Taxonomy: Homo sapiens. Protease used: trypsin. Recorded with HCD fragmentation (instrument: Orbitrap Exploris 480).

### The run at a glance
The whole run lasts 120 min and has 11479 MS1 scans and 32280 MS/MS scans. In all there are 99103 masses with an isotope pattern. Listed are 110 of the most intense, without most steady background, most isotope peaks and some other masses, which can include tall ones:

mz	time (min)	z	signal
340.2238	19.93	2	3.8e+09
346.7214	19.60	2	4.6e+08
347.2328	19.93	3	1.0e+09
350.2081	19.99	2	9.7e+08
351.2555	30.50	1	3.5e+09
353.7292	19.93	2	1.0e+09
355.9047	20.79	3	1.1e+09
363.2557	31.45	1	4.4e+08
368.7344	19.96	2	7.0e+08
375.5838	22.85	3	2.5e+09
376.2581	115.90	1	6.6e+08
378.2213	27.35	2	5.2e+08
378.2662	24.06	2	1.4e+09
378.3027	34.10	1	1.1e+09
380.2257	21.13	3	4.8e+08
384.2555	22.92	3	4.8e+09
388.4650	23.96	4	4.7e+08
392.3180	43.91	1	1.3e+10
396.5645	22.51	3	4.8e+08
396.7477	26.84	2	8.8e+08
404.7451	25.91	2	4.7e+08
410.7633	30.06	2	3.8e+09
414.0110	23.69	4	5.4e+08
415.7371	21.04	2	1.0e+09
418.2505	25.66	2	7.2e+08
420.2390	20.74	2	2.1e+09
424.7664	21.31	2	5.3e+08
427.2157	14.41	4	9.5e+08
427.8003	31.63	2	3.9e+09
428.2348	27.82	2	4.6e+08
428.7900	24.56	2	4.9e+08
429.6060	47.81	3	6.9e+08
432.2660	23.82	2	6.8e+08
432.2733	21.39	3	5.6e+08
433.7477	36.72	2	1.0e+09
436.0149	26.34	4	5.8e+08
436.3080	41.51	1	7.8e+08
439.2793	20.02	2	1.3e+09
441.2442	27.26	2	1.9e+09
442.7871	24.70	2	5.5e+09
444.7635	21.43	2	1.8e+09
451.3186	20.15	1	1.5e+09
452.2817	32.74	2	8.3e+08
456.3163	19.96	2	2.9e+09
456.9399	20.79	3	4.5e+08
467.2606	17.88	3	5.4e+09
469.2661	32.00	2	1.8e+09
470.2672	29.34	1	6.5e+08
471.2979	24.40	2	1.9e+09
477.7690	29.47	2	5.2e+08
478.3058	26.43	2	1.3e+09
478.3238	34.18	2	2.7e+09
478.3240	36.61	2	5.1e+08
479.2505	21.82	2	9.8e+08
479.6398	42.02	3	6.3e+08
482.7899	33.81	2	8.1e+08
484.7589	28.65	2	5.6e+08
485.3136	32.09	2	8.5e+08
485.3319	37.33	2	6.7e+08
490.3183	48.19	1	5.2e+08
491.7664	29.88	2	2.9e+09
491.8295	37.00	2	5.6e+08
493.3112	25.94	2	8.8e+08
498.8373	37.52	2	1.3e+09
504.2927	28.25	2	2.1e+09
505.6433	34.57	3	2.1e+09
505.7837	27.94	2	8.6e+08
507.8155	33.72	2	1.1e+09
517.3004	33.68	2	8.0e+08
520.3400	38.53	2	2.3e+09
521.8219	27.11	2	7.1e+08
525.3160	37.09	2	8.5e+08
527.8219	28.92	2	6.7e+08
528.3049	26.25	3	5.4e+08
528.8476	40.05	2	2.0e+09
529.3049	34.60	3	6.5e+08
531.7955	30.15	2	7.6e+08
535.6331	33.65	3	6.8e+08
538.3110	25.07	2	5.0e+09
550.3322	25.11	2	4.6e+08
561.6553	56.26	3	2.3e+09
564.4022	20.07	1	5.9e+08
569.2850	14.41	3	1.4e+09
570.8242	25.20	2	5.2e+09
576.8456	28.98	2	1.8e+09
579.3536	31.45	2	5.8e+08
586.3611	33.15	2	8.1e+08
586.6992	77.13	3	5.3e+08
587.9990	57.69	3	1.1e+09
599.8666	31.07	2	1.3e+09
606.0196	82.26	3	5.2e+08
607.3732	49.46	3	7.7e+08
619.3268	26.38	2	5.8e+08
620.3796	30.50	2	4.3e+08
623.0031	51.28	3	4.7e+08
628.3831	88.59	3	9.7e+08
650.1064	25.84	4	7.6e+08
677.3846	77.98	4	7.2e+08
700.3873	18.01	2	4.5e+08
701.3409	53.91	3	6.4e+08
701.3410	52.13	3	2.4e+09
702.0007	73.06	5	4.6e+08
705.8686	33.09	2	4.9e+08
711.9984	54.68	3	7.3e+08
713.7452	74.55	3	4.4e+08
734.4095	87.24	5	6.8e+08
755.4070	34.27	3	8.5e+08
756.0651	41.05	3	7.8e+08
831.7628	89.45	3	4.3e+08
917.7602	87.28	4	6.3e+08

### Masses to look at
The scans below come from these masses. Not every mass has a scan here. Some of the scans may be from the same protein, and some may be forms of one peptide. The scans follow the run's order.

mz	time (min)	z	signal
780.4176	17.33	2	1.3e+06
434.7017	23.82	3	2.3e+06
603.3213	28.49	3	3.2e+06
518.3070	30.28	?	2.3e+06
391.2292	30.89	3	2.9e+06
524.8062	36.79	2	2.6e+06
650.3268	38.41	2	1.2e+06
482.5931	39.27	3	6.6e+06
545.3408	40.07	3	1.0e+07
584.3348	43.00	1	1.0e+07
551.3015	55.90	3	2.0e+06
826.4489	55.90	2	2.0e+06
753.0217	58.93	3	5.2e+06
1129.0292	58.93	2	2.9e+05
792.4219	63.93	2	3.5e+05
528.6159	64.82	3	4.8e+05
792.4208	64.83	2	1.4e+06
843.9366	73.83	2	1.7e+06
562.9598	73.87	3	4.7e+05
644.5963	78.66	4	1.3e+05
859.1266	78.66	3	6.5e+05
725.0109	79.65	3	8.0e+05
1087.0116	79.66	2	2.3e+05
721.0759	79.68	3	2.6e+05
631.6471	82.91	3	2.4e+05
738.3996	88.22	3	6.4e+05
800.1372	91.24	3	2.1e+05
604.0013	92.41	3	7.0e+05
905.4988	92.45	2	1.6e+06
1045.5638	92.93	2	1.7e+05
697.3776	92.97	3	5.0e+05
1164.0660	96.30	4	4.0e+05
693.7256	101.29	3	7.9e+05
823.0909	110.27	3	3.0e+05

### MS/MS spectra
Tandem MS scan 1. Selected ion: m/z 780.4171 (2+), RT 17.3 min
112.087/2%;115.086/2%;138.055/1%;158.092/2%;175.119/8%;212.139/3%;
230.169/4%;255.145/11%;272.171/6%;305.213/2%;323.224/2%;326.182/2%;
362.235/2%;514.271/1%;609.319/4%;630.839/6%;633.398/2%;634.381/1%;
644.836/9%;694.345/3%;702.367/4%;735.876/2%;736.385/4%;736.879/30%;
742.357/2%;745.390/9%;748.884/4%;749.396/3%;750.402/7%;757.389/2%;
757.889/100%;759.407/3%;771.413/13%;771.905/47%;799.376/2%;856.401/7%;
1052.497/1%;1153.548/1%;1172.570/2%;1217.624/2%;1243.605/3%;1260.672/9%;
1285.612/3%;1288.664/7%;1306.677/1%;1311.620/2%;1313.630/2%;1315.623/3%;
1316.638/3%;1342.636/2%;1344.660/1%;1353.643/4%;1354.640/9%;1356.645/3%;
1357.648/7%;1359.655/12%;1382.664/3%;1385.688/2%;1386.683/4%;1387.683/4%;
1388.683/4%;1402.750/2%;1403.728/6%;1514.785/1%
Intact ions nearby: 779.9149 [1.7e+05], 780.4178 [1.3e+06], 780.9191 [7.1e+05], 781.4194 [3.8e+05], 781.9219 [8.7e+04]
Assignments: {"771.905": "parent-NH3^2+", "771.413": "parent-H2O^2+", "255.145": "y2-NH3", "644.836": "b14^2+", "1260.672": "a14", "175.119": "y1", "856.401": "y12", "1288.664": "b14", "272.171": "y2", "609.319": "b13^2+", "1217.624": "b13", "158.092": "y1-NH3", "799.376": "y11", "112.087": "imm(R-NH3)", "742.357": "y10", "305.213": "whole tag", "362.235": "b1", "326.182": "y3-NH3", "514.271": "y6"}
Candidate sequences:
* (+304.21)-GTGR(+28.03)GGGGGGGGGAPR | 70%
Source protein: Serine/arginine-rich splicing factor 1 (SRSF1, Q07955), if the peptide is right

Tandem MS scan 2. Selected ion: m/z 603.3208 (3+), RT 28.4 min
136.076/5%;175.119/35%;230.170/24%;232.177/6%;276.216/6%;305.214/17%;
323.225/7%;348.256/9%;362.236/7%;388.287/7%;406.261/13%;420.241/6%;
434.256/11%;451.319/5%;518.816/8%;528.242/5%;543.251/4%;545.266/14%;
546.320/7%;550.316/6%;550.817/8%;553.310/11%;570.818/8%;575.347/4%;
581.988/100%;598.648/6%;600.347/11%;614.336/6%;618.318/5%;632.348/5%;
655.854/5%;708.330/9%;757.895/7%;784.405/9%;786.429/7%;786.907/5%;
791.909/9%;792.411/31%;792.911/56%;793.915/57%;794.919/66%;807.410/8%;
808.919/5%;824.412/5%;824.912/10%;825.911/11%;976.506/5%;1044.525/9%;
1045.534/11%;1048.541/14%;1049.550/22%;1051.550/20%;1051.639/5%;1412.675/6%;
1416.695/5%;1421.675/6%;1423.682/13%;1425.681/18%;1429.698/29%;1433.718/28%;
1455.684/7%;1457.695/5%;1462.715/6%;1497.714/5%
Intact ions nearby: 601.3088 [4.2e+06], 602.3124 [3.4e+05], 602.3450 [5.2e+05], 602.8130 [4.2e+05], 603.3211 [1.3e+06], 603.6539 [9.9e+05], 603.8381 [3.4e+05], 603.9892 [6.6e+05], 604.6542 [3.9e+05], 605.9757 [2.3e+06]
Assignments: {"581.988": "parent-CH4SO^3+", "175.119": "y1", "305.214": "whole tag", "545.266": "y5", "406.261": "a1", "434.256": "b1", "708.330": "y6", "570.818": "y7^2+", "550.817": "b4^2+", "614.336": "y8^2+", "632.348": "b5^2+", "528.242": "y5-NH3", "136.076": "imm(Y)"}
Candidate sequences:
* (+304.21)-Q(+0.98)M(+15.99)SK(+304.21)YPSGER | 85%
Source protein: Complement factor H (CFH, P08603) (or a close relative)

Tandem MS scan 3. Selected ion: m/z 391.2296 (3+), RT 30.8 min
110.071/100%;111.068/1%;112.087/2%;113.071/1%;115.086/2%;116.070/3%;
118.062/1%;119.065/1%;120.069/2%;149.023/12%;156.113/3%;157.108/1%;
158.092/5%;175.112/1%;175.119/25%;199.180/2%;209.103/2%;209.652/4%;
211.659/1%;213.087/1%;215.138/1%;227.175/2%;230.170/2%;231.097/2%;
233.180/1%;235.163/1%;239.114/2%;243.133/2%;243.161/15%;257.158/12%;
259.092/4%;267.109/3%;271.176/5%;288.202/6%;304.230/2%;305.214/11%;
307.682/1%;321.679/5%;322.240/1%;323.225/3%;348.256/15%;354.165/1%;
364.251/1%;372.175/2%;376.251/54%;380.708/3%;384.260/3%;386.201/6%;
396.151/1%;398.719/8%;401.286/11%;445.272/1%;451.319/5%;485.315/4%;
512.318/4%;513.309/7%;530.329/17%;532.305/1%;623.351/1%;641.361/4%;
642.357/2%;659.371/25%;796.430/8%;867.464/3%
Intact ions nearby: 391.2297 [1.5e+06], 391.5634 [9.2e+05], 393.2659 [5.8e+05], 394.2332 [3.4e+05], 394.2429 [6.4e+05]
Assignments: {"110.071": "imm(H)", "376.251": "b1", "659.371": "y5", "175.119": "y1", "530.329": "y4", "348.256": "a1", "257.158": "b2^2+", "305.214": "whole tag", "401.286": "y3", "796.430": "y6", "398.719": "y6^2+", "513.309": "b2", "386.201": "b4^2+", "288.202": "y2", "271.176": "y2-NH3", "158.092": "y1-NH3", "321.679": "b3^2+", "259.092": "internal-EE", "641.361": "y5-H2O", "512.318": "y4-H2O", "485.315": "a2", "267.109": "internal-HE", "384.260": "y3-NH3", "199.180": "internal-LL-CO", "642.357": "b3", "243.133": "internal-EL", "231.097": "internal-EE-CO", "112.087": "imm(R-NH3)", "372.175": "internal-EEL", "227.175": "internal-LL", "239.114": "internal-HE-CO", "215.138": "internal-EL-CO", "396.151": "internal-HEE", "354.165": "internal-EEL-H2O", "157.108": "y1-H2O"}
Candidate sequences:
* (+304.21)-AHEELLR | 99%
Source protein: Microfibrillar-associated protein 2 (MFAP2, P55001)

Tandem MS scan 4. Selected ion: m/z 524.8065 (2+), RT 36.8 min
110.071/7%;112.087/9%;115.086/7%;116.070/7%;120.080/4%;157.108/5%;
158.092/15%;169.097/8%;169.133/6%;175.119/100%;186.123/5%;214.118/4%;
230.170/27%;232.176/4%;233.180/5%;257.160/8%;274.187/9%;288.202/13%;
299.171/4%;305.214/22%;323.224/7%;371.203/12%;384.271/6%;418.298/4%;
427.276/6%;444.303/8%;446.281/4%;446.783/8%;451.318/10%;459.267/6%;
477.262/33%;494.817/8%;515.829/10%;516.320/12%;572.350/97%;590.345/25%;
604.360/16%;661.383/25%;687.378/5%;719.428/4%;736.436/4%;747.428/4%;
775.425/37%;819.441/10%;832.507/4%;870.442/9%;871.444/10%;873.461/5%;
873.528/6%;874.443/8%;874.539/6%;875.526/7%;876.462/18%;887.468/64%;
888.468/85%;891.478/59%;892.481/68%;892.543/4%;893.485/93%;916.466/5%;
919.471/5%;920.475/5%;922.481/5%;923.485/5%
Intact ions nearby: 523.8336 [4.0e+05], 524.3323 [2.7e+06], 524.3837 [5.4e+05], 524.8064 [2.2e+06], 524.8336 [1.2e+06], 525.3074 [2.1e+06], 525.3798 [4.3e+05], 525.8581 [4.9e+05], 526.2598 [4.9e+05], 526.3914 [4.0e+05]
Assignments: {"175.119": "y1", "572.350": "y5", "775.425": "b5", "477.262": "b2", "590.345": "b3", "661.383": "b4", "305.214": "whole tag", "158.092": "y1-NH3", "371.203": "y3-NH3", "112.087": "imm(R-NH3)", "274.187": "y2", "257.160": "y2-NH3", "459.267": "y4", "157.108": "y1-H2O", "687.378": "y6", "747.428": "a5", "299.171": "internal-LAN"}
Candidate sequences:
* (+304.21)-GDLANVR | 99%
Source protein: Dynactin subunit 5 (DCTN5, Q9BTE1)

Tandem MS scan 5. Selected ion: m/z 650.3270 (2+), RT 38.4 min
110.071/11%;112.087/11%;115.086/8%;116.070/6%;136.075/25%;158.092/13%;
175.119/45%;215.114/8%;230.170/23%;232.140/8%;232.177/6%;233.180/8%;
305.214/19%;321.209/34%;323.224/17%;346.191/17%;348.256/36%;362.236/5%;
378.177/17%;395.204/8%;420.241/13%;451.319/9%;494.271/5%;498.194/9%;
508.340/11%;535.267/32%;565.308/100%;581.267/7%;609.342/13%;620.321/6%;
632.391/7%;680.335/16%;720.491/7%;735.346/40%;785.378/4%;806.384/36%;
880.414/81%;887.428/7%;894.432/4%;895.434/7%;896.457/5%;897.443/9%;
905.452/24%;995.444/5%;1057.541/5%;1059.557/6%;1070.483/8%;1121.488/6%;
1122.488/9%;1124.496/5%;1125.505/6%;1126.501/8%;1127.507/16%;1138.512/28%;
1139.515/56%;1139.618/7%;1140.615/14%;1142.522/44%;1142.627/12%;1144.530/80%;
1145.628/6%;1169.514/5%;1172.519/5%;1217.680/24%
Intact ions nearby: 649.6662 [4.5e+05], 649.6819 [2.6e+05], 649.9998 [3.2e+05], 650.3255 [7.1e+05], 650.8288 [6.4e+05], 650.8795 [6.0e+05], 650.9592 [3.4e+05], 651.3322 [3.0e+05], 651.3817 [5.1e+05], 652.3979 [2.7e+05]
Assignments: {"565.308": "y5", "880.414": "y8", "175.119": "y1", "735.346": "b4", "806.384": "b5", "136.075": "imm(Y)", "905.452": "b6", "305.214": "whole tag", "378.177": "y3-NH3", "680.335": "y6", "158.092": "y1-NH3", "420.241": "b1", "112.087": "imm(R-NH3)", "215.114": "y2-NH3", "395.204": "y3", "232.140": "y2", "620.321": "b3", "494.271": "y4"}
Candidate sequences:
* (+304.21)-DAEDAVYGR | 99%
Source protein: Serine/arginine-rich splicing factor 1 (SRSF1, Q07955)

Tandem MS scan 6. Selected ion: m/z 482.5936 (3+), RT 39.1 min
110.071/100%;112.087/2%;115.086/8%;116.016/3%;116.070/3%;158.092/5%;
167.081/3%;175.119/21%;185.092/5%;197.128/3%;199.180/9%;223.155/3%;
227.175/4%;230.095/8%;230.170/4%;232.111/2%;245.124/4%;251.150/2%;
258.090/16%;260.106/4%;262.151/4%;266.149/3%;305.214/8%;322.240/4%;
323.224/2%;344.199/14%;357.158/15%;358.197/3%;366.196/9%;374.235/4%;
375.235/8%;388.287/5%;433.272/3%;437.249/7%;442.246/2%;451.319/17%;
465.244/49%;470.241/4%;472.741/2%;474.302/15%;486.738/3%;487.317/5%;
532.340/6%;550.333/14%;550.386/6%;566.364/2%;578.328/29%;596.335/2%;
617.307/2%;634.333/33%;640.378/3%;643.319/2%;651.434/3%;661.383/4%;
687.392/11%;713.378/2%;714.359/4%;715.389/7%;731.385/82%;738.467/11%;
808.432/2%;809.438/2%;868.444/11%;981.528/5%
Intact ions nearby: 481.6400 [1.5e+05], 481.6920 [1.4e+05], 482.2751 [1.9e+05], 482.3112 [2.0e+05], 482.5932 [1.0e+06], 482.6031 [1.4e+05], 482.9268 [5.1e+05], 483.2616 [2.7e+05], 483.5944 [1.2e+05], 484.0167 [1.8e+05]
Assignments: {"110.071": "imm(H)", "731.385": "y6", "465.244": "b1", "634.333": "y5", "578.328": "b2", "175.119": "y1", "258.090": "internal-PC(+57.02)", "357.158": "internal-PC(+57.02)V", "474.302": "y4", "550.333": "a2", "687.392": "a3", "868.444": "y7", "366.196": "y6^2+", "375.235": "y3", "230.095": "internal-PC(+57.02)-CO", "305.214": "whole tag", "715.389": "b3", "437.249": "a1", "158.092": "y1-NH3", "981.528": "y8", "262.151": "y2", "470.241": "internal-PC(+57.02)VI", "714.359": "y6-NH3", "260.106": "internal-C(+57.02)V", "245.124": "y2-NH3", "486.738": "b5^2+", "358.197": "b3^2+", "223.155": "internal-LH-CO", "112.087": "imm(R-NH3)", "232.111": "internal-C(+57.02)V-CO", "713.378": "y6-H2O", "251.150": "internal-LH", "617.307": "y5-NH3"}
Candidate sequences:
* (+304.21)-C(+57.02)LHPC(+57.02)VISR | 99%
Source protein: Complement factor H (CFH, P08603) (or a close relative)

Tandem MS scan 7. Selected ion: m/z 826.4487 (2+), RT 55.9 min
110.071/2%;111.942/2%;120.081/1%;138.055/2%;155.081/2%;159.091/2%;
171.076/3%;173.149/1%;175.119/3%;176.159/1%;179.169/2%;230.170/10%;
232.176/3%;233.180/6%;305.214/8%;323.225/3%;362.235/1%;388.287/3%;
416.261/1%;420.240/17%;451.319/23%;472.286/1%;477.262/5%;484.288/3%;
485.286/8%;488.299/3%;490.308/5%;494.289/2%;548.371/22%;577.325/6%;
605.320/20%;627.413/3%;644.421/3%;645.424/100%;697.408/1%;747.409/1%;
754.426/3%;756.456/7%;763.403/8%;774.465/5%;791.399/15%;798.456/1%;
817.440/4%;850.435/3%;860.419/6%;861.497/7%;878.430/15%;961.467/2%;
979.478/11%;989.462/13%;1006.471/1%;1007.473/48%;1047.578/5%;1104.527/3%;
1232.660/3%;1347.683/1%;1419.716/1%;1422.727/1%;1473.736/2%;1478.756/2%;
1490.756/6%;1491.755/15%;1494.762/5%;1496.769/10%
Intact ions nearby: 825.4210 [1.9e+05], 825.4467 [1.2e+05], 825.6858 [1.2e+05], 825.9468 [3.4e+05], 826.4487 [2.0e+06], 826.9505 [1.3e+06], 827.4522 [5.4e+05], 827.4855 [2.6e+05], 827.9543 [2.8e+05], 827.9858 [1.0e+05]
Assignments: {"645.424": "y3", "1007.473": "b6", "451.319": "y1", "548.371": "y2", "605.320": "b3", "420.240": "b1", "878.430": "b5", "791.399": "b4", "989.462": "b6-H2O", "979.478": "a6", "305.214": "whole tag", "763.403": "a4", "861.497": "y5", "756.456": "y4-H2O", "860.419": "b5-H2O", "577.325": "a3", "774.465": "y4", "477.262": "b2", "1047.578": "y6", "817.440": "parent-H2O^2+", "1104.527": "b7", "627.413": "y3-H2O", "1232.660": "y8", "850.435": "a5", "159.091": "imm(W)"}
Candidate sequences:
* (+304.21)-N(+0.98)GQWSEPPK(+304.21) | 99%
Source protein: Complement factor H (CFH, P08603) (or a close relative)

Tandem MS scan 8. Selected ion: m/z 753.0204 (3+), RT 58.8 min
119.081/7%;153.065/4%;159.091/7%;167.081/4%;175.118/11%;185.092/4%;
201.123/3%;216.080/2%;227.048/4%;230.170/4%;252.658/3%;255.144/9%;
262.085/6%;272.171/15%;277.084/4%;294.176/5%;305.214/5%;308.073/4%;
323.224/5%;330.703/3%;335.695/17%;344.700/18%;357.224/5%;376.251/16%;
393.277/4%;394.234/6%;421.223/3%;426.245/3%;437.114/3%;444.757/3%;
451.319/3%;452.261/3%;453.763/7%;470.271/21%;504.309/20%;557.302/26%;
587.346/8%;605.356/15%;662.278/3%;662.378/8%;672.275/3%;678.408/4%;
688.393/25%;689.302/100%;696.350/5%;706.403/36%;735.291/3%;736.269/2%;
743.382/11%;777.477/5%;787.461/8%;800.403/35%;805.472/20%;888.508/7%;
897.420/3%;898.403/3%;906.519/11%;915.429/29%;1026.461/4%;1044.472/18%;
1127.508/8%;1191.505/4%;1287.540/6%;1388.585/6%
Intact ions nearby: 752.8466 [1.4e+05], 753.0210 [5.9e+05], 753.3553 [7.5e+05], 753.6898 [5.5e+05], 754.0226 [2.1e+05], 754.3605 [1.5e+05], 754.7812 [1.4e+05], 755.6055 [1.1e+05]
Assignments: {"706.403": "b4", "800.403": "y7", "915.429": "y8", "557.302": "y5", "688.393": "b4-H2O", "470.271": "y4", "504.309": "b2", "805.472": "b5", "1044.472": "y9", "376.251": "b1", "605.356": "b3", "272.171": "y2", "175.118": "y1", "743.382": "y6", "906.519": "b6", "255.144": "y2-NH3", "1127.508": "y10-CH4SO", "787.461": "b5-H2O", "587.346": "b3-H2O", "159.091": "imm(W)", "888.508": "b6-H2O", "1287.540": "y11-CH4SO", "1388.585": "y12-CH4SO", "262.085": "internal-TC(+57.02)", "305.214": "whole tag", "777.477": "a5", "308.073": "internal-C(+57.02)M(+15.99)", "277.084": "internal-M(+15.99)E", "1026.461": "y9-H2O", "185.092": "internal-SP", "167.081": "internal-SP-H2O", "678.408": "a4", "1191.505": "y10", "201.123": "internal-TV", "452.261": "y4-H2O", "898.403": "y8-NH3", "897.420": "y8-H2O", "437.114": "internal-C(+57.02)M(+15.99)E"}
Candidate sequences:
* (+304.21)-AQTTVTC(+57.02)M(+15.99)EN(+0.98)GWSPTPR | 99%
Source protein: Complement factor H (CFH, P08603)

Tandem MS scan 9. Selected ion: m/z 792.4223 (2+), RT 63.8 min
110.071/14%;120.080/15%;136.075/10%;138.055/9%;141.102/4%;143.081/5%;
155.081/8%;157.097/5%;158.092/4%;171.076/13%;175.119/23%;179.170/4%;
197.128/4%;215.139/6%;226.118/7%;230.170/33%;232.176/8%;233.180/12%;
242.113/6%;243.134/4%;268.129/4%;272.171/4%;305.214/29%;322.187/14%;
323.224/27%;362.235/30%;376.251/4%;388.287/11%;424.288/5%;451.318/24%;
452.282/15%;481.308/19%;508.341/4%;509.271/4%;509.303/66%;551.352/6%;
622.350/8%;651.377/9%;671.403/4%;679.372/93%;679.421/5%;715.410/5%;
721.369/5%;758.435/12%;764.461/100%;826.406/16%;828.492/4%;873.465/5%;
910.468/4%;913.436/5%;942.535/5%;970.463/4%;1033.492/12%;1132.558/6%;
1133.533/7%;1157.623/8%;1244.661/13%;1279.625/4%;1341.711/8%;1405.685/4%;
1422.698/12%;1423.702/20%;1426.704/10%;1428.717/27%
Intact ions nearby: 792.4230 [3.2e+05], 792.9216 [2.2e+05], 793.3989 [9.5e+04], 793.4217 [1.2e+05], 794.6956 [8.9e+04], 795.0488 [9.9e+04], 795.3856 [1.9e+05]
Assignments: {"305.214": "whole tag", "451.318": "y1", "826.406": "b4", "452.282": "b1", "120.080": "imm(F)", "758.435": "y4", "1033.492": "y6", "136.075": "imm(Y)", "1133.533": "b7", "1132.558": "y7", "551.352": "b2", "873.465": "y5", "424.288": "a1", "913.436": "b5", "671.403": "y3", "970.463": "b6"}
Candidate sequences:
* (+304.21)-FVC(+57.02)N(+0.98)SGYK(+304.21) | 99%
Source protein: Complement factor H (CFH, P08603)

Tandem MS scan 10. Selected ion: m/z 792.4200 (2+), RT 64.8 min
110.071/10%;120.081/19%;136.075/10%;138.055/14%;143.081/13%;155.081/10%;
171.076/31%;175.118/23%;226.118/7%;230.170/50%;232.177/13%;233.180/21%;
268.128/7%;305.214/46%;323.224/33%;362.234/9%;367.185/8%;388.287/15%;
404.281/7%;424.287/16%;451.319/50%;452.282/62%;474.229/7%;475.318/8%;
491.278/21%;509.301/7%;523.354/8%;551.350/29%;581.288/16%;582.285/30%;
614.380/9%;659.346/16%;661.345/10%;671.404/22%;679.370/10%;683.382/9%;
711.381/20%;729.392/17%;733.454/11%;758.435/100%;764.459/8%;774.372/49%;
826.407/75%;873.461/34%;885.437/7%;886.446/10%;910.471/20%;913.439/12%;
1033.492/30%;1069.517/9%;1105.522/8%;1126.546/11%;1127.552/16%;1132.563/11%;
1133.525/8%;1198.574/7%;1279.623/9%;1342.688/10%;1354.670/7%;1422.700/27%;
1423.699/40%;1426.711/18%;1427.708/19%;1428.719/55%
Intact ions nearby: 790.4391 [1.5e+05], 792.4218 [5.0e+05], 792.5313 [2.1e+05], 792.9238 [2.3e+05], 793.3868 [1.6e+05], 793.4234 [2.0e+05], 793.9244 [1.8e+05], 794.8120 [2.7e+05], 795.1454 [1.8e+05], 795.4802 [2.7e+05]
Same precursor as scan 9. Shared peaks include that scan's b5, b7, y1, y3, y4, y5, y6 and y7.
Assignments: {"758.435": "y4", "826.407": "b4", "452.282": "b1", "451.319": "y1", "305.214": "whole tag", "873.461": "y5", "1033.492": "y6", "551.350": "b2", "671.404": "y3", "711.381": "b3", "120.081": "imm(F)", "424.287": "a1", "913.439": "b5", "1132.563": "y7", "136.075": "imm(Y)", "614.380": "y2", "683.382": "a3", "1133.525": "b7", "523.354": "a2", "1105.522": "a7"}
Candidate sequences:
* (+304.21)-FVC(+57.02)N(+0.98)SGYK(+304.21) | 99%
Source protein: Complement factor H (CFH, P08603)

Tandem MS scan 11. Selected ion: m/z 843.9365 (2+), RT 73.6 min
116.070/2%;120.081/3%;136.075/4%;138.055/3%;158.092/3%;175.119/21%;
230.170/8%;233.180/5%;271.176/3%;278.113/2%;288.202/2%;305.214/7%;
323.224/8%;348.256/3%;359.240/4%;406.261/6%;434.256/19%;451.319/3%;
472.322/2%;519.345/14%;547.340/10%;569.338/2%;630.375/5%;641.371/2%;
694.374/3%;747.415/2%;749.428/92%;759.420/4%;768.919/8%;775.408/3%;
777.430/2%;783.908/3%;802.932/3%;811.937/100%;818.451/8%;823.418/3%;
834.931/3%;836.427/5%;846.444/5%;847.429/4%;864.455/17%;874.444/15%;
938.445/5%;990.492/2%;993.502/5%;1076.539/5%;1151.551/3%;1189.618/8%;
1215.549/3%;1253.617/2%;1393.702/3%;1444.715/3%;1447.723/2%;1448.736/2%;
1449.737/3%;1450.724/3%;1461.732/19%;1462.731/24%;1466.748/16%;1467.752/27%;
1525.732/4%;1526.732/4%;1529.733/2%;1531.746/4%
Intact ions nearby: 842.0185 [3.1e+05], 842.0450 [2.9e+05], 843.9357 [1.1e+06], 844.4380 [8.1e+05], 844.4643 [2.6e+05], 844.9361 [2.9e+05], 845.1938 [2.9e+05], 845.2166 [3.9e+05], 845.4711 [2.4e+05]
Assignments: {"811.937": "parent-CH4SO^2+", "749.428": "y6", "175.119": "y1", "434.256": "b1", "864.455": "y7", "874.444": "b5-CH4SO", "519.345": "a2", "547.340": "b2", "1189.618": "y10-CH4SO", "305.214": "whole tag", "406.261": "a1", "938.445": "b5", "1076.539": "y9-CH4SO", "993.502": "y8", "630.375": "b3-CH4SO", "759.420": "b4-CH4SO", "136.075": "imm(Y)", "847.429": "y7-NH3", "359.240": "y3", "1151.551": "b7-CH4SO", "694.374": "b3", "823.418": "b4", "1215.549": "b7", "271.176": "y2-NH3", "834.931": "parent-H2O^2+", "158.092": "y1-NH3", "472.322": "y4", "1253.617": "y10", "288.202": "y2", "569.338": "y5-NH3"}
Candidate sequences:
* (+304.21)-EIM(+15.99)EN(+0.98)YNIALR | 99%
Source protein: Complement factor H (CFH, P08603) (or a close relative)

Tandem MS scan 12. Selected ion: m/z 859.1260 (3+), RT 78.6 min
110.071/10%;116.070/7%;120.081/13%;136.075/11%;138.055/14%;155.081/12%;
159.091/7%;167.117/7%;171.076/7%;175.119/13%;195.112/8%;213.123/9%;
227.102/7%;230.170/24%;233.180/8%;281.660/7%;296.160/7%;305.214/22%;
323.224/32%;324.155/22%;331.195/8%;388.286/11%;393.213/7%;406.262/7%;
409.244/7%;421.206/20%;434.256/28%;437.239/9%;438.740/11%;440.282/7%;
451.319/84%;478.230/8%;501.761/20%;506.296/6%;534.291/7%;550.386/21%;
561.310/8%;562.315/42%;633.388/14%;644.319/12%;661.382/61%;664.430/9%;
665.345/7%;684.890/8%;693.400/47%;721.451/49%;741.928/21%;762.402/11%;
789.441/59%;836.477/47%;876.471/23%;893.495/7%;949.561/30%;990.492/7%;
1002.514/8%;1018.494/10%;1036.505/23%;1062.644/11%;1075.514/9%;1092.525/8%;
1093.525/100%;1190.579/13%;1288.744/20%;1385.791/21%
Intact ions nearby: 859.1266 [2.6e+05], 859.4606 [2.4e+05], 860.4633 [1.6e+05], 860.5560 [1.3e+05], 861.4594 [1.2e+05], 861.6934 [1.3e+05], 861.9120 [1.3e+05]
Assignments: {"1093.525": "b7", "451.319": "y1", "661.382": "b3", "789.441": "b4", "721.451": "y4", "693.400": "y10^2+", "836.477": "y5", "562.315": "b2", "949.561": "y6", "434.256": "b1", "876.471": "b5", "1036.505": "b6", "305.214": "whole tag", "324.155": "internal-PPE", "1385.791": "y10", "550.386": "y2", "741.928": "y11^2+", "1288.744": "y9", "421.206": "internal-PPPE", "633.388": "a3", "1190.579": "b8", "155.081": "internal-GP", "1062.644": "y7", "1018.494": "b6-H2O", "1075.514": "b7-H2O", "664.430": "y3", "437.239": "internal-PPEL", "195.112": "internal-PP", "684.890": "y10-NH3^2+", "406.262": "a1", "665.345": "internal-PPELLN(+0.98)", "227.102": "internal-PE", "167.117": "internal-PP-CO", "534.291": "internal-PPPEL"}
Candidate sequences:
* (+304.21)-EQVQSC(+57.02)GPPPELLN(+0.98)GNVK(+304.21) | 99%
Source protein: Complement factor H (CFH, P08603)

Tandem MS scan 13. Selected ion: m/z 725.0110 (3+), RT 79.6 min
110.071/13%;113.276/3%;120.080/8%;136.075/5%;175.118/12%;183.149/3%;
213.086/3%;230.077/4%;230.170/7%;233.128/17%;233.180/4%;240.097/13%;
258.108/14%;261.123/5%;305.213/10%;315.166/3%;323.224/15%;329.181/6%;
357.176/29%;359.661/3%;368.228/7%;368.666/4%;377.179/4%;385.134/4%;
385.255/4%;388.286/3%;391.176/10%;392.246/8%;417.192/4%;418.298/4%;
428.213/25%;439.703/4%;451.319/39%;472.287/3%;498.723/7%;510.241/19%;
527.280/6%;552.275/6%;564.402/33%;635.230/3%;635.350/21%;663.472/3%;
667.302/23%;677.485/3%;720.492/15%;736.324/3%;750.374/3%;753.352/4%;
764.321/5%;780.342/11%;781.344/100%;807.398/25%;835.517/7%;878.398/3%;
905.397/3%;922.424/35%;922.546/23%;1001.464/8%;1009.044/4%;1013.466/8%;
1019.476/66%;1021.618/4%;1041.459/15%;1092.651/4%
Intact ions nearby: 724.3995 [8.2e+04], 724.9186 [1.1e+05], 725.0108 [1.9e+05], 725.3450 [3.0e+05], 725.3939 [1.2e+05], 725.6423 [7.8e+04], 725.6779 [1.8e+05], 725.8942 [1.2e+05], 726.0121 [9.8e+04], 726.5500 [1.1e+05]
Assignments: {"781.344": "b4", "1019.476": "y9", "922.424": "y8", "807.398": "y7", "667.302": "b3", "635.350": "y5", "510.241": "y9^2+", "233.128": "internal-PY-CO", "1041.459": "b6", "175.118": "y1", "305.213": "whole tag", "1013.466": "a6", "392.246": "b1", "1001.464": "y9-H2O", "368.228": "y3-NH3", "552.275": "b2", "764.321": "b4-NH3", "136.075": "imm(Y)", "261.123": "internal-PY", "230.077": "internal-DN", "385.134": "internal-PN(+0.98)GD", "385.255": "y3", "753.352": "a4", "878.398": "b5", "750.374": "y6", "472.287": "y4", "213.086": "internal-PN(+0.98)", "635.230": "internal-PN(+0.98)GDYS", "905.397": "y8-NH3"}
Candidate sequences:
* (+304.21)-SC(+57.02)DNPYIPN(+0.98)GDYSPLR | 99%
Source protein: Complement factor H (CFH, P08603)

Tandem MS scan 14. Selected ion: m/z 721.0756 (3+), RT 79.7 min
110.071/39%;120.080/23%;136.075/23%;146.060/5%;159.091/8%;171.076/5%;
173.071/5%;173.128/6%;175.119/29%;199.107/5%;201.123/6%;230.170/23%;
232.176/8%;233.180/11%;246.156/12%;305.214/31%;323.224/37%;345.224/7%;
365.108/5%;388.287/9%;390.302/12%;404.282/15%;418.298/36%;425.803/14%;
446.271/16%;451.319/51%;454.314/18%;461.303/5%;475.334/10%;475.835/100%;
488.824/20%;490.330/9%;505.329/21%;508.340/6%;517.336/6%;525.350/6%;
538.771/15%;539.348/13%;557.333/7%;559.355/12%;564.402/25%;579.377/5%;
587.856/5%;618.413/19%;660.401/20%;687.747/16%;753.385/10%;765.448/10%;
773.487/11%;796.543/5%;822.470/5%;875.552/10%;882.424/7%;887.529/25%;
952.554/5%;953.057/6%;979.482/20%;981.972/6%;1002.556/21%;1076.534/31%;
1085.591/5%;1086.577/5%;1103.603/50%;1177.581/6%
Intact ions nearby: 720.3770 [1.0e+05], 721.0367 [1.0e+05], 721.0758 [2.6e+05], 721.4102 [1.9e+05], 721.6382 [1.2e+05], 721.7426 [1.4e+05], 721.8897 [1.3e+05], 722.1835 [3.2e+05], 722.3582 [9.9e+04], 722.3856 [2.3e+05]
Assignments: {"1103.603": "y10", "418.298": "b1", "305.214": "whole tag", "175.119": "y1", "887.529": "y8", "1002.556": "y9", "660.401": "y6", "454.314": "b3^2+", "446.271": "y4", "425.803": "b2^2+", "390.302": "a1", "559.355": "y5", "246.156": "y2", "773.487": "y7", "345.224": "y3", "1086.577": "y10-NH3", "1085.591": "y10-H2O"}
Candidate sequences:
* (+304.21)-IK(+304.21)GC(+47.98)TDNLTLTVAR | 90%
Source protein: PDZ and LIM domain protein 1 (PDLIM1, O00151)

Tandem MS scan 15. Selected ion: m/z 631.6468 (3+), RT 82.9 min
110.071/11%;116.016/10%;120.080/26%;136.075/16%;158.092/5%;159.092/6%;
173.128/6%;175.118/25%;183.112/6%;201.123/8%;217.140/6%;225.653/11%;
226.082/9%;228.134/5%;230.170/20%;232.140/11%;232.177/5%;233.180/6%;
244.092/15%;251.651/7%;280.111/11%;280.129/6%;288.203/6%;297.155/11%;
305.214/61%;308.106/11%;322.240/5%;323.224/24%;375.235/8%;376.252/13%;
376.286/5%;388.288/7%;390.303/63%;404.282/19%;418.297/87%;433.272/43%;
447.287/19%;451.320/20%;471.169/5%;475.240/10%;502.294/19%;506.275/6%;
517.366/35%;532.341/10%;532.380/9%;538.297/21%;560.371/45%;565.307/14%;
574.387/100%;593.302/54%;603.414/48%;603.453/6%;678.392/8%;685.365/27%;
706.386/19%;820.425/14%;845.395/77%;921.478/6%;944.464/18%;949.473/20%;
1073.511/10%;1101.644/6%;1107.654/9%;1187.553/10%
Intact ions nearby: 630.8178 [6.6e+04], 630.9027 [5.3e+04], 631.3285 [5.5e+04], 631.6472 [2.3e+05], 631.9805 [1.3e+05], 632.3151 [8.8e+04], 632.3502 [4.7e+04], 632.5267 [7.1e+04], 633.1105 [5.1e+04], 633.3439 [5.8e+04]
Assignments: {"845.395": "y6", "305.214": "whole tag", "593.302": "b2", "433.272": "b1", "685.365": "y5", "120.080": "imm(F)", "175.118": "y1", "538.297": "y4", "949.473": "b5", "706.386": "b3", "944.464": "y7", "136.075": "imm(Y)", "565.307": "a2", "820.425": "b4", "1187.553": "y9", "1073.511": "y8", "678.392": "a3", "375.235": "y3", "288.203": "y2", "921.478": "a5", "158.092": "y1-NH3", "471.169": "internal-C(+57.02)FY"}
Candidate sequences:
* (+304.21)-QC(+57.02)LNEVC(+57.02)FYSLR | 99%
Source protein: Microfibrillar-associated protein 2 (MFAP2, P55001)

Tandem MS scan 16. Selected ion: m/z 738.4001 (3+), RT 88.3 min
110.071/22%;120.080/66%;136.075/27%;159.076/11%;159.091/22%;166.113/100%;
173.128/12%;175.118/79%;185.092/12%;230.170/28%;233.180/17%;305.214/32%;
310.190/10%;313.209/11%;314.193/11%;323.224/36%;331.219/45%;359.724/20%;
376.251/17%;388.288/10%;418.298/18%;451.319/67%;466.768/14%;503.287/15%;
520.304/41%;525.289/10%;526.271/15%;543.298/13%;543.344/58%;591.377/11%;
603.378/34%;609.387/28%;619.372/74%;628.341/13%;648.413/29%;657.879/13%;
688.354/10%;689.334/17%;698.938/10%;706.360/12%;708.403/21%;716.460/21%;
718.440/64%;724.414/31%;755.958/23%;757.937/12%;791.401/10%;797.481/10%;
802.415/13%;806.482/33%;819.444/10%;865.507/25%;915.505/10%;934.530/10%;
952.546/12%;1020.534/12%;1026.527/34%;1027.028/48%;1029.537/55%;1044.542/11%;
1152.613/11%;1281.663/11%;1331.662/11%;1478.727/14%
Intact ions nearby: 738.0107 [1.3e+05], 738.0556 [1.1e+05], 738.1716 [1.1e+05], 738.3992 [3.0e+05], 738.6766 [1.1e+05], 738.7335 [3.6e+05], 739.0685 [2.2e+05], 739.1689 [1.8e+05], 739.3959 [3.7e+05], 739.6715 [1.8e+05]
Assignments: {"166.113": "y2^2+", "175.118": "y1", "619.372": "b3", "120.080": "imm(F)", "718.440": "b4", "331.219": "y2", "520.304": "b2", "305.214": "whole tag", "136.075": "imm(Y)", "865.507": "b5", "689.334": "y5-NH3", "526.271": "y4-NH3", "466.768": "y7^2+", "1478.727": "y12-NH3", "802.415": "y6-NH3", "543.298": "y4", "706.360": "y5", "952.546": "b6", "591.377": "a3", "1152.613": "b8", "313.209": "y2-H2O", "314.193": "y2-NH3", "1281.663": "b9", "1331.662": "y11-NH3", "159.076": "internal-SA", "1044.542": "y8-NH3", "688.354": "y5-H2O", "915.505": "y7-NH3", "525.289": "y4-H2O", "934.530": "b6-H2O", "819.444": "y6"}
Candidate sequences:
* (+304.21)-SQVVFSAEELIYPDRR | 99%
Source protein: Procollagen-lysine,2-oxoglutarate 5-dioxygenase 1 (PLOD1, Q02809)

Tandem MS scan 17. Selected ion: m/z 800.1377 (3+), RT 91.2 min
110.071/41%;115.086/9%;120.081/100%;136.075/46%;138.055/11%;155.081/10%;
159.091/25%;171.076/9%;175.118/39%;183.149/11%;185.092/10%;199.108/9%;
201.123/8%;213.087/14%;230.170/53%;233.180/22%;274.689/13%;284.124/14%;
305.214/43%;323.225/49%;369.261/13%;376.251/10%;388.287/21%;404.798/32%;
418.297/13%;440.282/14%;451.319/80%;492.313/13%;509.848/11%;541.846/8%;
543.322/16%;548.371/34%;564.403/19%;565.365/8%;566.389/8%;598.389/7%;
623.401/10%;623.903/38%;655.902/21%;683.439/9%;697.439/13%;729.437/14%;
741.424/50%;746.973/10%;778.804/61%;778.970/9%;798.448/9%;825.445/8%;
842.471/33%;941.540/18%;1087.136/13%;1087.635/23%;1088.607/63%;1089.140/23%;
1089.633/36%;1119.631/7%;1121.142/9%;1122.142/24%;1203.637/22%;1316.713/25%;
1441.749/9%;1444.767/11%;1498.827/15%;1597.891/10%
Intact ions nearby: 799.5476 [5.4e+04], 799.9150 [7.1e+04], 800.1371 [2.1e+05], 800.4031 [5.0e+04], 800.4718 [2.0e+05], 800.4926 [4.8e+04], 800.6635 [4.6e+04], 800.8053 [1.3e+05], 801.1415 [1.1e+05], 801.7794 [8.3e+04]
Assignments: {"120.081": "imm(F)", "1088.607": "y10", "778.804": "parent-CH4SO^3+", "741.424": "y7", "305.214": "whole tag", "175.118": "y1", "842.471": "y8", "1316.713": "y12", "1203.637": "y11", "655.902": "b6^2+", "941.540": "y9", "543.322": "y5", "1498.827": "y14-CH4SO", "729.437": "b7^2+", "492.313": "b3^2+", "369.261": "b1^2+", "1597.891": "y15-CH4SO", "778.970": "b8^2+", "825.445": "y8-NH3", "541.846": "b4^2+", "598.389": "b5^2+"}
Candidate sequences:
* (+304.21)-K(+304.21)VM(+15.99)VLDFVTPTPLGTR | 99%
Source protein: Thioredoxin reductase 1, cytoplasmic (TXNRD1, Q16881)

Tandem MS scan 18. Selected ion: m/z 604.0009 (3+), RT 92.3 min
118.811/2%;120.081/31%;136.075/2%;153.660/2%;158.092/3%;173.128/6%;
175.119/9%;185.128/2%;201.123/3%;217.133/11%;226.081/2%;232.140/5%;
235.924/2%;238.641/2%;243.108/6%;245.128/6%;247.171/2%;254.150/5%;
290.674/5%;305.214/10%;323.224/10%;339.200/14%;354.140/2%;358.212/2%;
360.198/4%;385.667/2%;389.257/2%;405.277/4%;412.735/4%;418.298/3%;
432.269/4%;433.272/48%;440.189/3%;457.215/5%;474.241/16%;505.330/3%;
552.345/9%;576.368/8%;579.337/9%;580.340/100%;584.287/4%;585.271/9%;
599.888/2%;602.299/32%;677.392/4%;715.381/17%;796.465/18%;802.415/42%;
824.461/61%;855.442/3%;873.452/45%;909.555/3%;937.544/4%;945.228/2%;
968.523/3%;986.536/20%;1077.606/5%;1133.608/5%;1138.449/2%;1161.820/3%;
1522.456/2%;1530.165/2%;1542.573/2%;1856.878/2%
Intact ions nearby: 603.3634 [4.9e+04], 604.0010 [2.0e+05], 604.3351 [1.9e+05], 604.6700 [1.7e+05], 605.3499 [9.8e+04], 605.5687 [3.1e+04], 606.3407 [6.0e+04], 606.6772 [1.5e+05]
Assignments: {"580.340": "b2", "824.461": "b4", "433.272": "b1", "873.452": "y8", "802.415": "y7", "602.299": "y5", "120.081": "imm(F)", "986.536": "y9", "796.465": "a4", "715.381": "y6", "474.241": "y4", "217.133": "internal-FP-CO", "305.214": "whole tag", "175.119": "y1", "552.345": "a2", "585.271": "y5-NH3", "173.128": "internal-SI-CO", "243.108": "internal-QN", "245.128": "internal-FP", "232.140": "y2", "457.215": "y4-NH3", "1133.608": "y10", "1077.606": "b7-H2O", "937.544": "b5", "405.277": "a1", "360.198": "y3", "677.392": "b3", "855.442": "y8-H2O", "909.555": "a5", "968.523": "y9-H2O", "158.092": "y1-NH3", "201.123": "internal-SI", "358.212": "internal-PFL", "185.128": "internal-LA"}
Candidate sequences:
* (+304.21)-QFPFLASIQNQGR | 99%
Source protein: Azurocidin (AZU1, P20160)

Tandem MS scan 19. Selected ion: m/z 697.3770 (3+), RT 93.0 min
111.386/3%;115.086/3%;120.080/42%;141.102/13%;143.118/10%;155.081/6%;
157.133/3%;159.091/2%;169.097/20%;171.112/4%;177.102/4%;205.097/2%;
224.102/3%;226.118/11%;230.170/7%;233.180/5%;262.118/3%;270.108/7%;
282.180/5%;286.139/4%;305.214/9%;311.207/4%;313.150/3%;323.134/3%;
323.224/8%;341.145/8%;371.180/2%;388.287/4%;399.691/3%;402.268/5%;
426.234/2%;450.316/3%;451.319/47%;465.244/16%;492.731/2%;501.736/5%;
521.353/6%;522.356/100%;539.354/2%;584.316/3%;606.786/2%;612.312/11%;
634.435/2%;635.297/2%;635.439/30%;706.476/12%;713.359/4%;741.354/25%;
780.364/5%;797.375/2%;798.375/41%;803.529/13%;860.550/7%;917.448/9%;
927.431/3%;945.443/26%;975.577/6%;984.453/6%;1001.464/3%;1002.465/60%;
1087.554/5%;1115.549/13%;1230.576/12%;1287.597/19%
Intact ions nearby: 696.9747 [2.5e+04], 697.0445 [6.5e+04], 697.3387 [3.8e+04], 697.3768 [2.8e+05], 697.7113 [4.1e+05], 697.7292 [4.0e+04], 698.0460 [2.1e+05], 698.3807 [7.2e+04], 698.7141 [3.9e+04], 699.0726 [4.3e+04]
Assignments: {"522.356": "y2", "1002.465": "b6", "451.319": "y1", "120.080": "imm(F)", "798.375": "b4", "635.439": "y3", "945.443": "b5", "741.354": "b3", "169.097": "internal-PA", "1287.597": "b9", "465.244": "b1", "141.102": "internal-PA-CO", "803.529": "y5", "1115.549": "b7", "706.476": "y4", "1230.576": "b8", "612.312": "b2", "226.118": "internal-GPA", "143.118": "internal-GI-CO", "917.448": "a5", "305.214": "whole tag", "341.145": "internal-DGPA", "860.550": "y6", "270.108": "internal-DGP", "155.081": "internal-GP", "975.577": "y7", "984.453": "b6-H2O", "1087.554": "a7", "780.364": "b4-H2O", "402.268": "y5^2+", "282.180": "internal-PAI", "286.139": "internal-GID", "713.359": "a3", "177.102": "internal-GF-CO", "171.112": "internal-GI", "584.316": "a2", "262.118": "internal-GFG", "927.431": "b5-H2O", "205.097": "internal-GF"}
Candidate sequences:
* (+304.21)-C(+57.02)FEGFGIDGPAIAK(+304.21) | 99%
Source protein: Complement factor H (CFH, P08603)

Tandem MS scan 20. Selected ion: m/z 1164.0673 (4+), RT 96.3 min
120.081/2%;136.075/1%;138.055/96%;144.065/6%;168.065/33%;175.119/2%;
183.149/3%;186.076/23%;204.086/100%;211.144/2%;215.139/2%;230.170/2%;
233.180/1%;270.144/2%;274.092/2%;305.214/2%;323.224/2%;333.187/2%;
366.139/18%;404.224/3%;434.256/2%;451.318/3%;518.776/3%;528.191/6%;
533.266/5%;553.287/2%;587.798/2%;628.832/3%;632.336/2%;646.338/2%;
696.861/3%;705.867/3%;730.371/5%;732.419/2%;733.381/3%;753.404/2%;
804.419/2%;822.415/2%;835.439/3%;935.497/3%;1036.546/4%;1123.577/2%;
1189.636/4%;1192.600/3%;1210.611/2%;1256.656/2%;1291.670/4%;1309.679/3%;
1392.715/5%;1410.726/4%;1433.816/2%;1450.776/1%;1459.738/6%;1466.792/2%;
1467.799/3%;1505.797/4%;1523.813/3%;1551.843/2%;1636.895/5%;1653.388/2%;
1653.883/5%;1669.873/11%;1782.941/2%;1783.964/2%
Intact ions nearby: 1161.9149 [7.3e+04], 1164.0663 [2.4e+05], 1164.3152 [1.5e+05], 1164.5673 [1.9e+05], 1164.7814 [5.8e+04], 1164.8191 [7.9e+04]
Assignments: {"204.086": "HexNAc", "138.055": "HexNAc fragment", "168.065": "HexNAc-2H2O", "186.076": "HexNAc-H2O", "366.139": "HexHexNAc", "144.065": "HexNAc fragment", "528.191": "Hex2HexNAc", "1653.883": "Y2^2+ 13C", "533.266": "y5", "1189.636": "b9-H2O", "183.149": "internal-LP-CO", "733.381": "y7", "404.224": "y4", "628.832": "y12^2+", "1467.799": "y14 13C", "1466.792": "y14", "732.419": "b4", "175.119": "y1", "804.419": "y8", "211.144": "internal-LP", "333.187": "y3", "1433.816": "b11", "305.214": "whole tag", "1256.656": "y12", "1653.388": "Y2^2+", "434.256": "b1", "1551.843": "Y1^2+", "632.336": "y6", "215.139": "internal-LT"}
Candidate sequences:
* (+304.21)-EANLTSSVTILPLPLQNATVEAGTR carrying about 1753 Da of N-glycan of unsettled composition, taking the precursor as the M+1 isotope peak | 90%
Source protein: Azurocidin (AZU1, P20160)

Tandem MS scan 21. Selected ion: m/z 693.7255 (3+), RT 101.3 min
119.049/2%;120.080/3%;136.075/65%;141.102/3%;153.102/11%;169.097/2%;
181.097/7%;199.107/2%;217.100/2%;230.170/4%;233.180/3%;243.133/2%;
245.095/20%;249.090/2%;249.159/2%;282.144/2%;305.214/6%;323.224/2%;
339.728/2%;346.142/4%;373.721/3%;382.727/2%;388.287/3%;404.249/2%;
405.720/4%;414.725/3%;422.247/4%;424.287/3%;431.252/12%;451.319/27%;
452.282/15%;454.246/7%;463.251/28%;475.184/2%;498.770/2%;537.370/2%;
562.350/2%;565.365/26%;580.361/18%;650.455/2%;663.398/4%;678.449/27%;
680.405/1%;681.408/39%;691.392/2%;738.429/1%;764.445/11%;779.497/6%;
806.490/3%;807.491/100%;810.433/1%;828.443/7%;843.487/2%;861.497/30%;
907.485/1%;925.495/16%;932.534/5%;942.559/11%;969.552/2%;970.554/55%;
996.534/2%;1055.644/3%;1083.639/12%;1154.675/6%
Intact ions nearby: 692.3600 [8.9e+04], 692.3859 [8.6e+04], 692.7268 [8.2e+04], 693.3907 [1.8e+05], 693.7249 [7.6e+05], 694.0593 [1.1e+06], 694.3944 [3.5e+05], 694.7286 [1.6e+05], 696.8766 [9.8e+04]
Assignments: {"807.491": "b4", "136.075": "imm(Y)", "970.554": "b5", "681.408": "y3", "861.497": "y5-CH4SO", "463.251": "y5^2+", "678.449": "b3", "451.319": "y1", "565.365": "b2", "245.095": "internal-PM(+15.99)", "580.361": "y2", "925.495": "y5", "452.282": "b1", "1083.639": "b6", "431.252": "y5-CH4SO^2+", "942.559": "a5", "764.445": "y4-CH4SO", "454.246": "y5-H2O^2+", "828.443": "y4", "1154.675": "b7", "305.214": "whole tag", "779.497": "a4", "932.534": "y6-CH4SO", "663.398": "y3-H2O", "405.720": "y4-H2O^2+", "346.142": "internal-PM(+15.99)T", "120.080": "imm(F)", "424.287": "a1", "414.725": "y4^2+", "141.102": "internal-AP-CO", "1055.644": "a6", "537.370": "a2", "562.350": "y2-H2O", "996.534": "y6", "498.770": "y6^2+", "217.100": "internal-PM(+15.99)-CO", "650.455": "a3", "249.090": "internal-M(+15.99)T", "243.133": "internal-LE", "382.727": "y4-CH4SO^2+", "475.184": "internal-PM(+15.99)TE", "169.097": "internal-AP", "810.433": "y4-H2O", "907.485": "y5-H2O"}
Candidate sequences:
* (+304.21)-FLLEYIAPM(+15.99)TEK(+304.21) | 99%
Source protein: Procollagen-lysine,2-oxoglutarate 5-dioxygenase 1 (PLOD1, Q02809)

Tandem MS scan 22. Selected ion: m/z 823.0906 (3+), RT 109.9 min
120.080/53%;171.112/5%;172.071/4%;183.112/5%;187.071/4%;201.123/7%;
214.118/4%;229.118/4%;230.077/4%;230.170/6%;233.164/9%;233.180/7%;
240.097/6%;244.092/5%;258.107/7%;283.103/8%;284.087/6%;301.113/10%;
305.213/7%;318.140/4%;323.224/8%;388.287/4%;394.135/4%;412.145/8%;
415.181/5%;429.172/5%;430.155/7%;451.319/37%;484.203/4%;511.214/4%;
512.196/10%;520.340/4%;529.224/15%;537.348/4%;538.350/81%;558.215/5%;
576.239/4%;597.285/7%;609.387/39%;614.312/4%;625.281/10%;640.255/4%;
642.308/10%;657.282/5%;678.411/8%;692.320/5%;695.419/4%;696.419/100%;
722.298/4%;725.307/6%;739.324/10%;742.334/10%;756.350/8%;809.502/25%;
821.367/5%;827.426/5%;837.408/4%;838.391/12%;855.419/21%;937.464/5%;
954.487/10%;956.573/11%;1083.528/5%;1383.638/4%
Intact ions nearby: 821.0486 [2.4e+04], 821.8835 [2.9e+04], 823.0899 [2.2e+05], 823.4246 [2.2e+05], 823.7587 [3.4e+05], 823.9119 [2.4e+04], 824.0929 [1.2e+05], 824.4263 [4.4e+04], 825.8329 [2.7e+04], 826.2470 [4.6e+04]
Assignments: no assignments
Candidate sequences: not identified

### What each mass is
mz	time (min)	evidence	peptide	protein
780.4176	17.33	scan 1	(+304.21)-GTGR(+28.03)GGGGGGGGGAPR (uncertain)	SRSF1, if the peptide is right
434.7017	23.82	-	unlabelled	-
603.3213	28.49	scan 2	(+304.21)-Q(+0.98)M(+15.99)SK(+304.21)YPSGER	CFH (or a close relative)
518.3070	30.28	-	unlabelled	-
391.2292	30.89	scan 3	(+304.21)-AHEELLR	MFAP2
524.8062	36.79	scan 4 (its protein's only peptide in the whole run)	(+304.21)-GDLANVR	DCTN5 (rests on one peptide)
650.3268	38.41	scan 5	(+304.21)-DAEDAVYGR	SRSF1
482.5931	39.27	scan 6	(+304.21)-C(+57.02)LHPC(+57.02)VISR	CFH (or a close relative)
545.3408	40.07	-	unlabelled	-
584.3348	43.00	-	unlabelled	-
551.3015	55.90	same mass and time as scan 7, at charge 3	(+304.21)-N(+0.98)GQWSEPPK(+304.21)	CFH (or a close relative)
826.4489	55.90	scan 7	(+304.21)-N(+0.98)GQWSEPPK(+304.21)	CFH (or a close relative)
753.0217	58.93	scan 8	(+304.21)-AQTTVTC(+57.02)M(+15.99)EN(+0.98)GWSPTPR	CFH
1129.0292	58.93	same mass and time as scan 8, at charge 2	(+304.21)-AQTTVTC(+57.02)M(+15.99)EN(+0.98)GWSPTPR	CFH
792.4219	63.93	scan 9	(+304.21)-FVC(+57.02)N(+0.98)SGYK(+304.21)	CFH
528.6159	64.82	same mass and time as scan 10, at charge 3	(+304.21)-FVC(+57.02)N(+0.98)SGYK(+304.21)	CFH
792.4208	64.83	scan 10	(+304.21)-FVC(+57.02)N(+0.98)SGYK(+304.21)	CFH
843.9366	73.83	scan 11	(+304.21)-EIM(+15.99)EN(+0.98)YNIALR	CFH (or a close relative)
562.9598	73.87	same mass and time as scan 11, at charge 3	(+304.21)-EIM(+15.99)EN(+0.98)YNIALR	CFH (or a close relative)
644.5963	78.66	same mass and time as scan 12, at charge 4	(+304.21)-EQVQSC(+57.02)GPPPELLN(+0.98)GNVK(+304.21)	CFH
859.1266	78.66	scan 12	(+304.21)-EQVQSC(+57.02)GPPPELLN(+0.98)GNVK(+304.21)	CFH
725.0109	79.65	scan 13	(+304.21)-SC(+57.02)DNPYIPN(+0.98)GDYSPLR	CFH
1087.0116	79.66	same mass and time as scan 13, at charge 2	(+304.21)-SC(+57.02)DNPYIPN(+0.98)GDYSPLR	CFH
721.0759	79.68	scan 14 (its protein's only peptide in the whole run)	(+304.21)-IK(+304.21)GC(+47.98)TDNLTLTVAR	PDLIM1 (rests on one peptide)
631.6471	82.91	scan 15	(+304.21)-QC(+57.02)LNEVC(+57.02)FYSLR	MFAP2
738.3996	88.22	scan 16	(+304.21)-SQVVFSAEELIYPDRR	PLOD1
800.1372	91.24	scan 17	(+304.21)-K(+304.21)VM(+15.99)VLDFVTPTPLGTR	TXNRD1
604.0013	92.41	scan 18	(+304.21)-QFPFLASIQNQGR	AZU1
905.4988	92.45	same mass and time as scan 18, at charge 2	(+304.21)-QFPFLASIQNQGR	AZU1
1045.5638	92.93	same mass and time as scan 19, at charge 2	(+304.21)-C(+57.02)FEGFGIDGPAIAK(+304.21)	CFH
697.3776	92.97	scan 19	(+304.21)-C(+57.02)FEGFGIDGPAIAK(+304.21)	CFH
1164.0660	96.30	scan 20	(+304.21)-EANLTSSVTILPLPLQNATVEAGTR carrying about 1753 Da of N-glycan of unsettled composition, taking the precursor as the M+1 isotope peak	AZU1
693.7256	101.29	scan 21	(+304.21)-FLLEYIAPM(+15.99)TEK(+304.21)	PLOD1
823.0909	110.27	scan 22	unlabelled	-

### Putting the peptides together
- Scans 2, 6, 7, 8, 9, 10, 11, 12, 13 and 19: 9 peptides of Complement factor H (CFH, P08603). These scans cover residues 176-183, 266-281, 425-441, 625-642, 959-972, 1063-1072 and 1154-1182 of its 1231 residues. 4 of the peptides could also come from a close relative.
- Scans 3 and 15: 2 peptides of Microfibrillar-associated protein 2 (MFAP2, P55001). These scans cover residues 116-127 and 143-149 of its 183 residues.
- Scans 16 and 21: 2 peptides of Procollagen-lysine,2-oxoglutarate 5-dioxygenase 1 (PLOD1, Q02809). These scans cover residues 122-137 and 615-626 of its 727 residues.
- Scans 18 and 20: 2 peptides of Azurocidin (AZU1, P20160). These scans cover residues 37-49 and 124-148 of its 251 residues.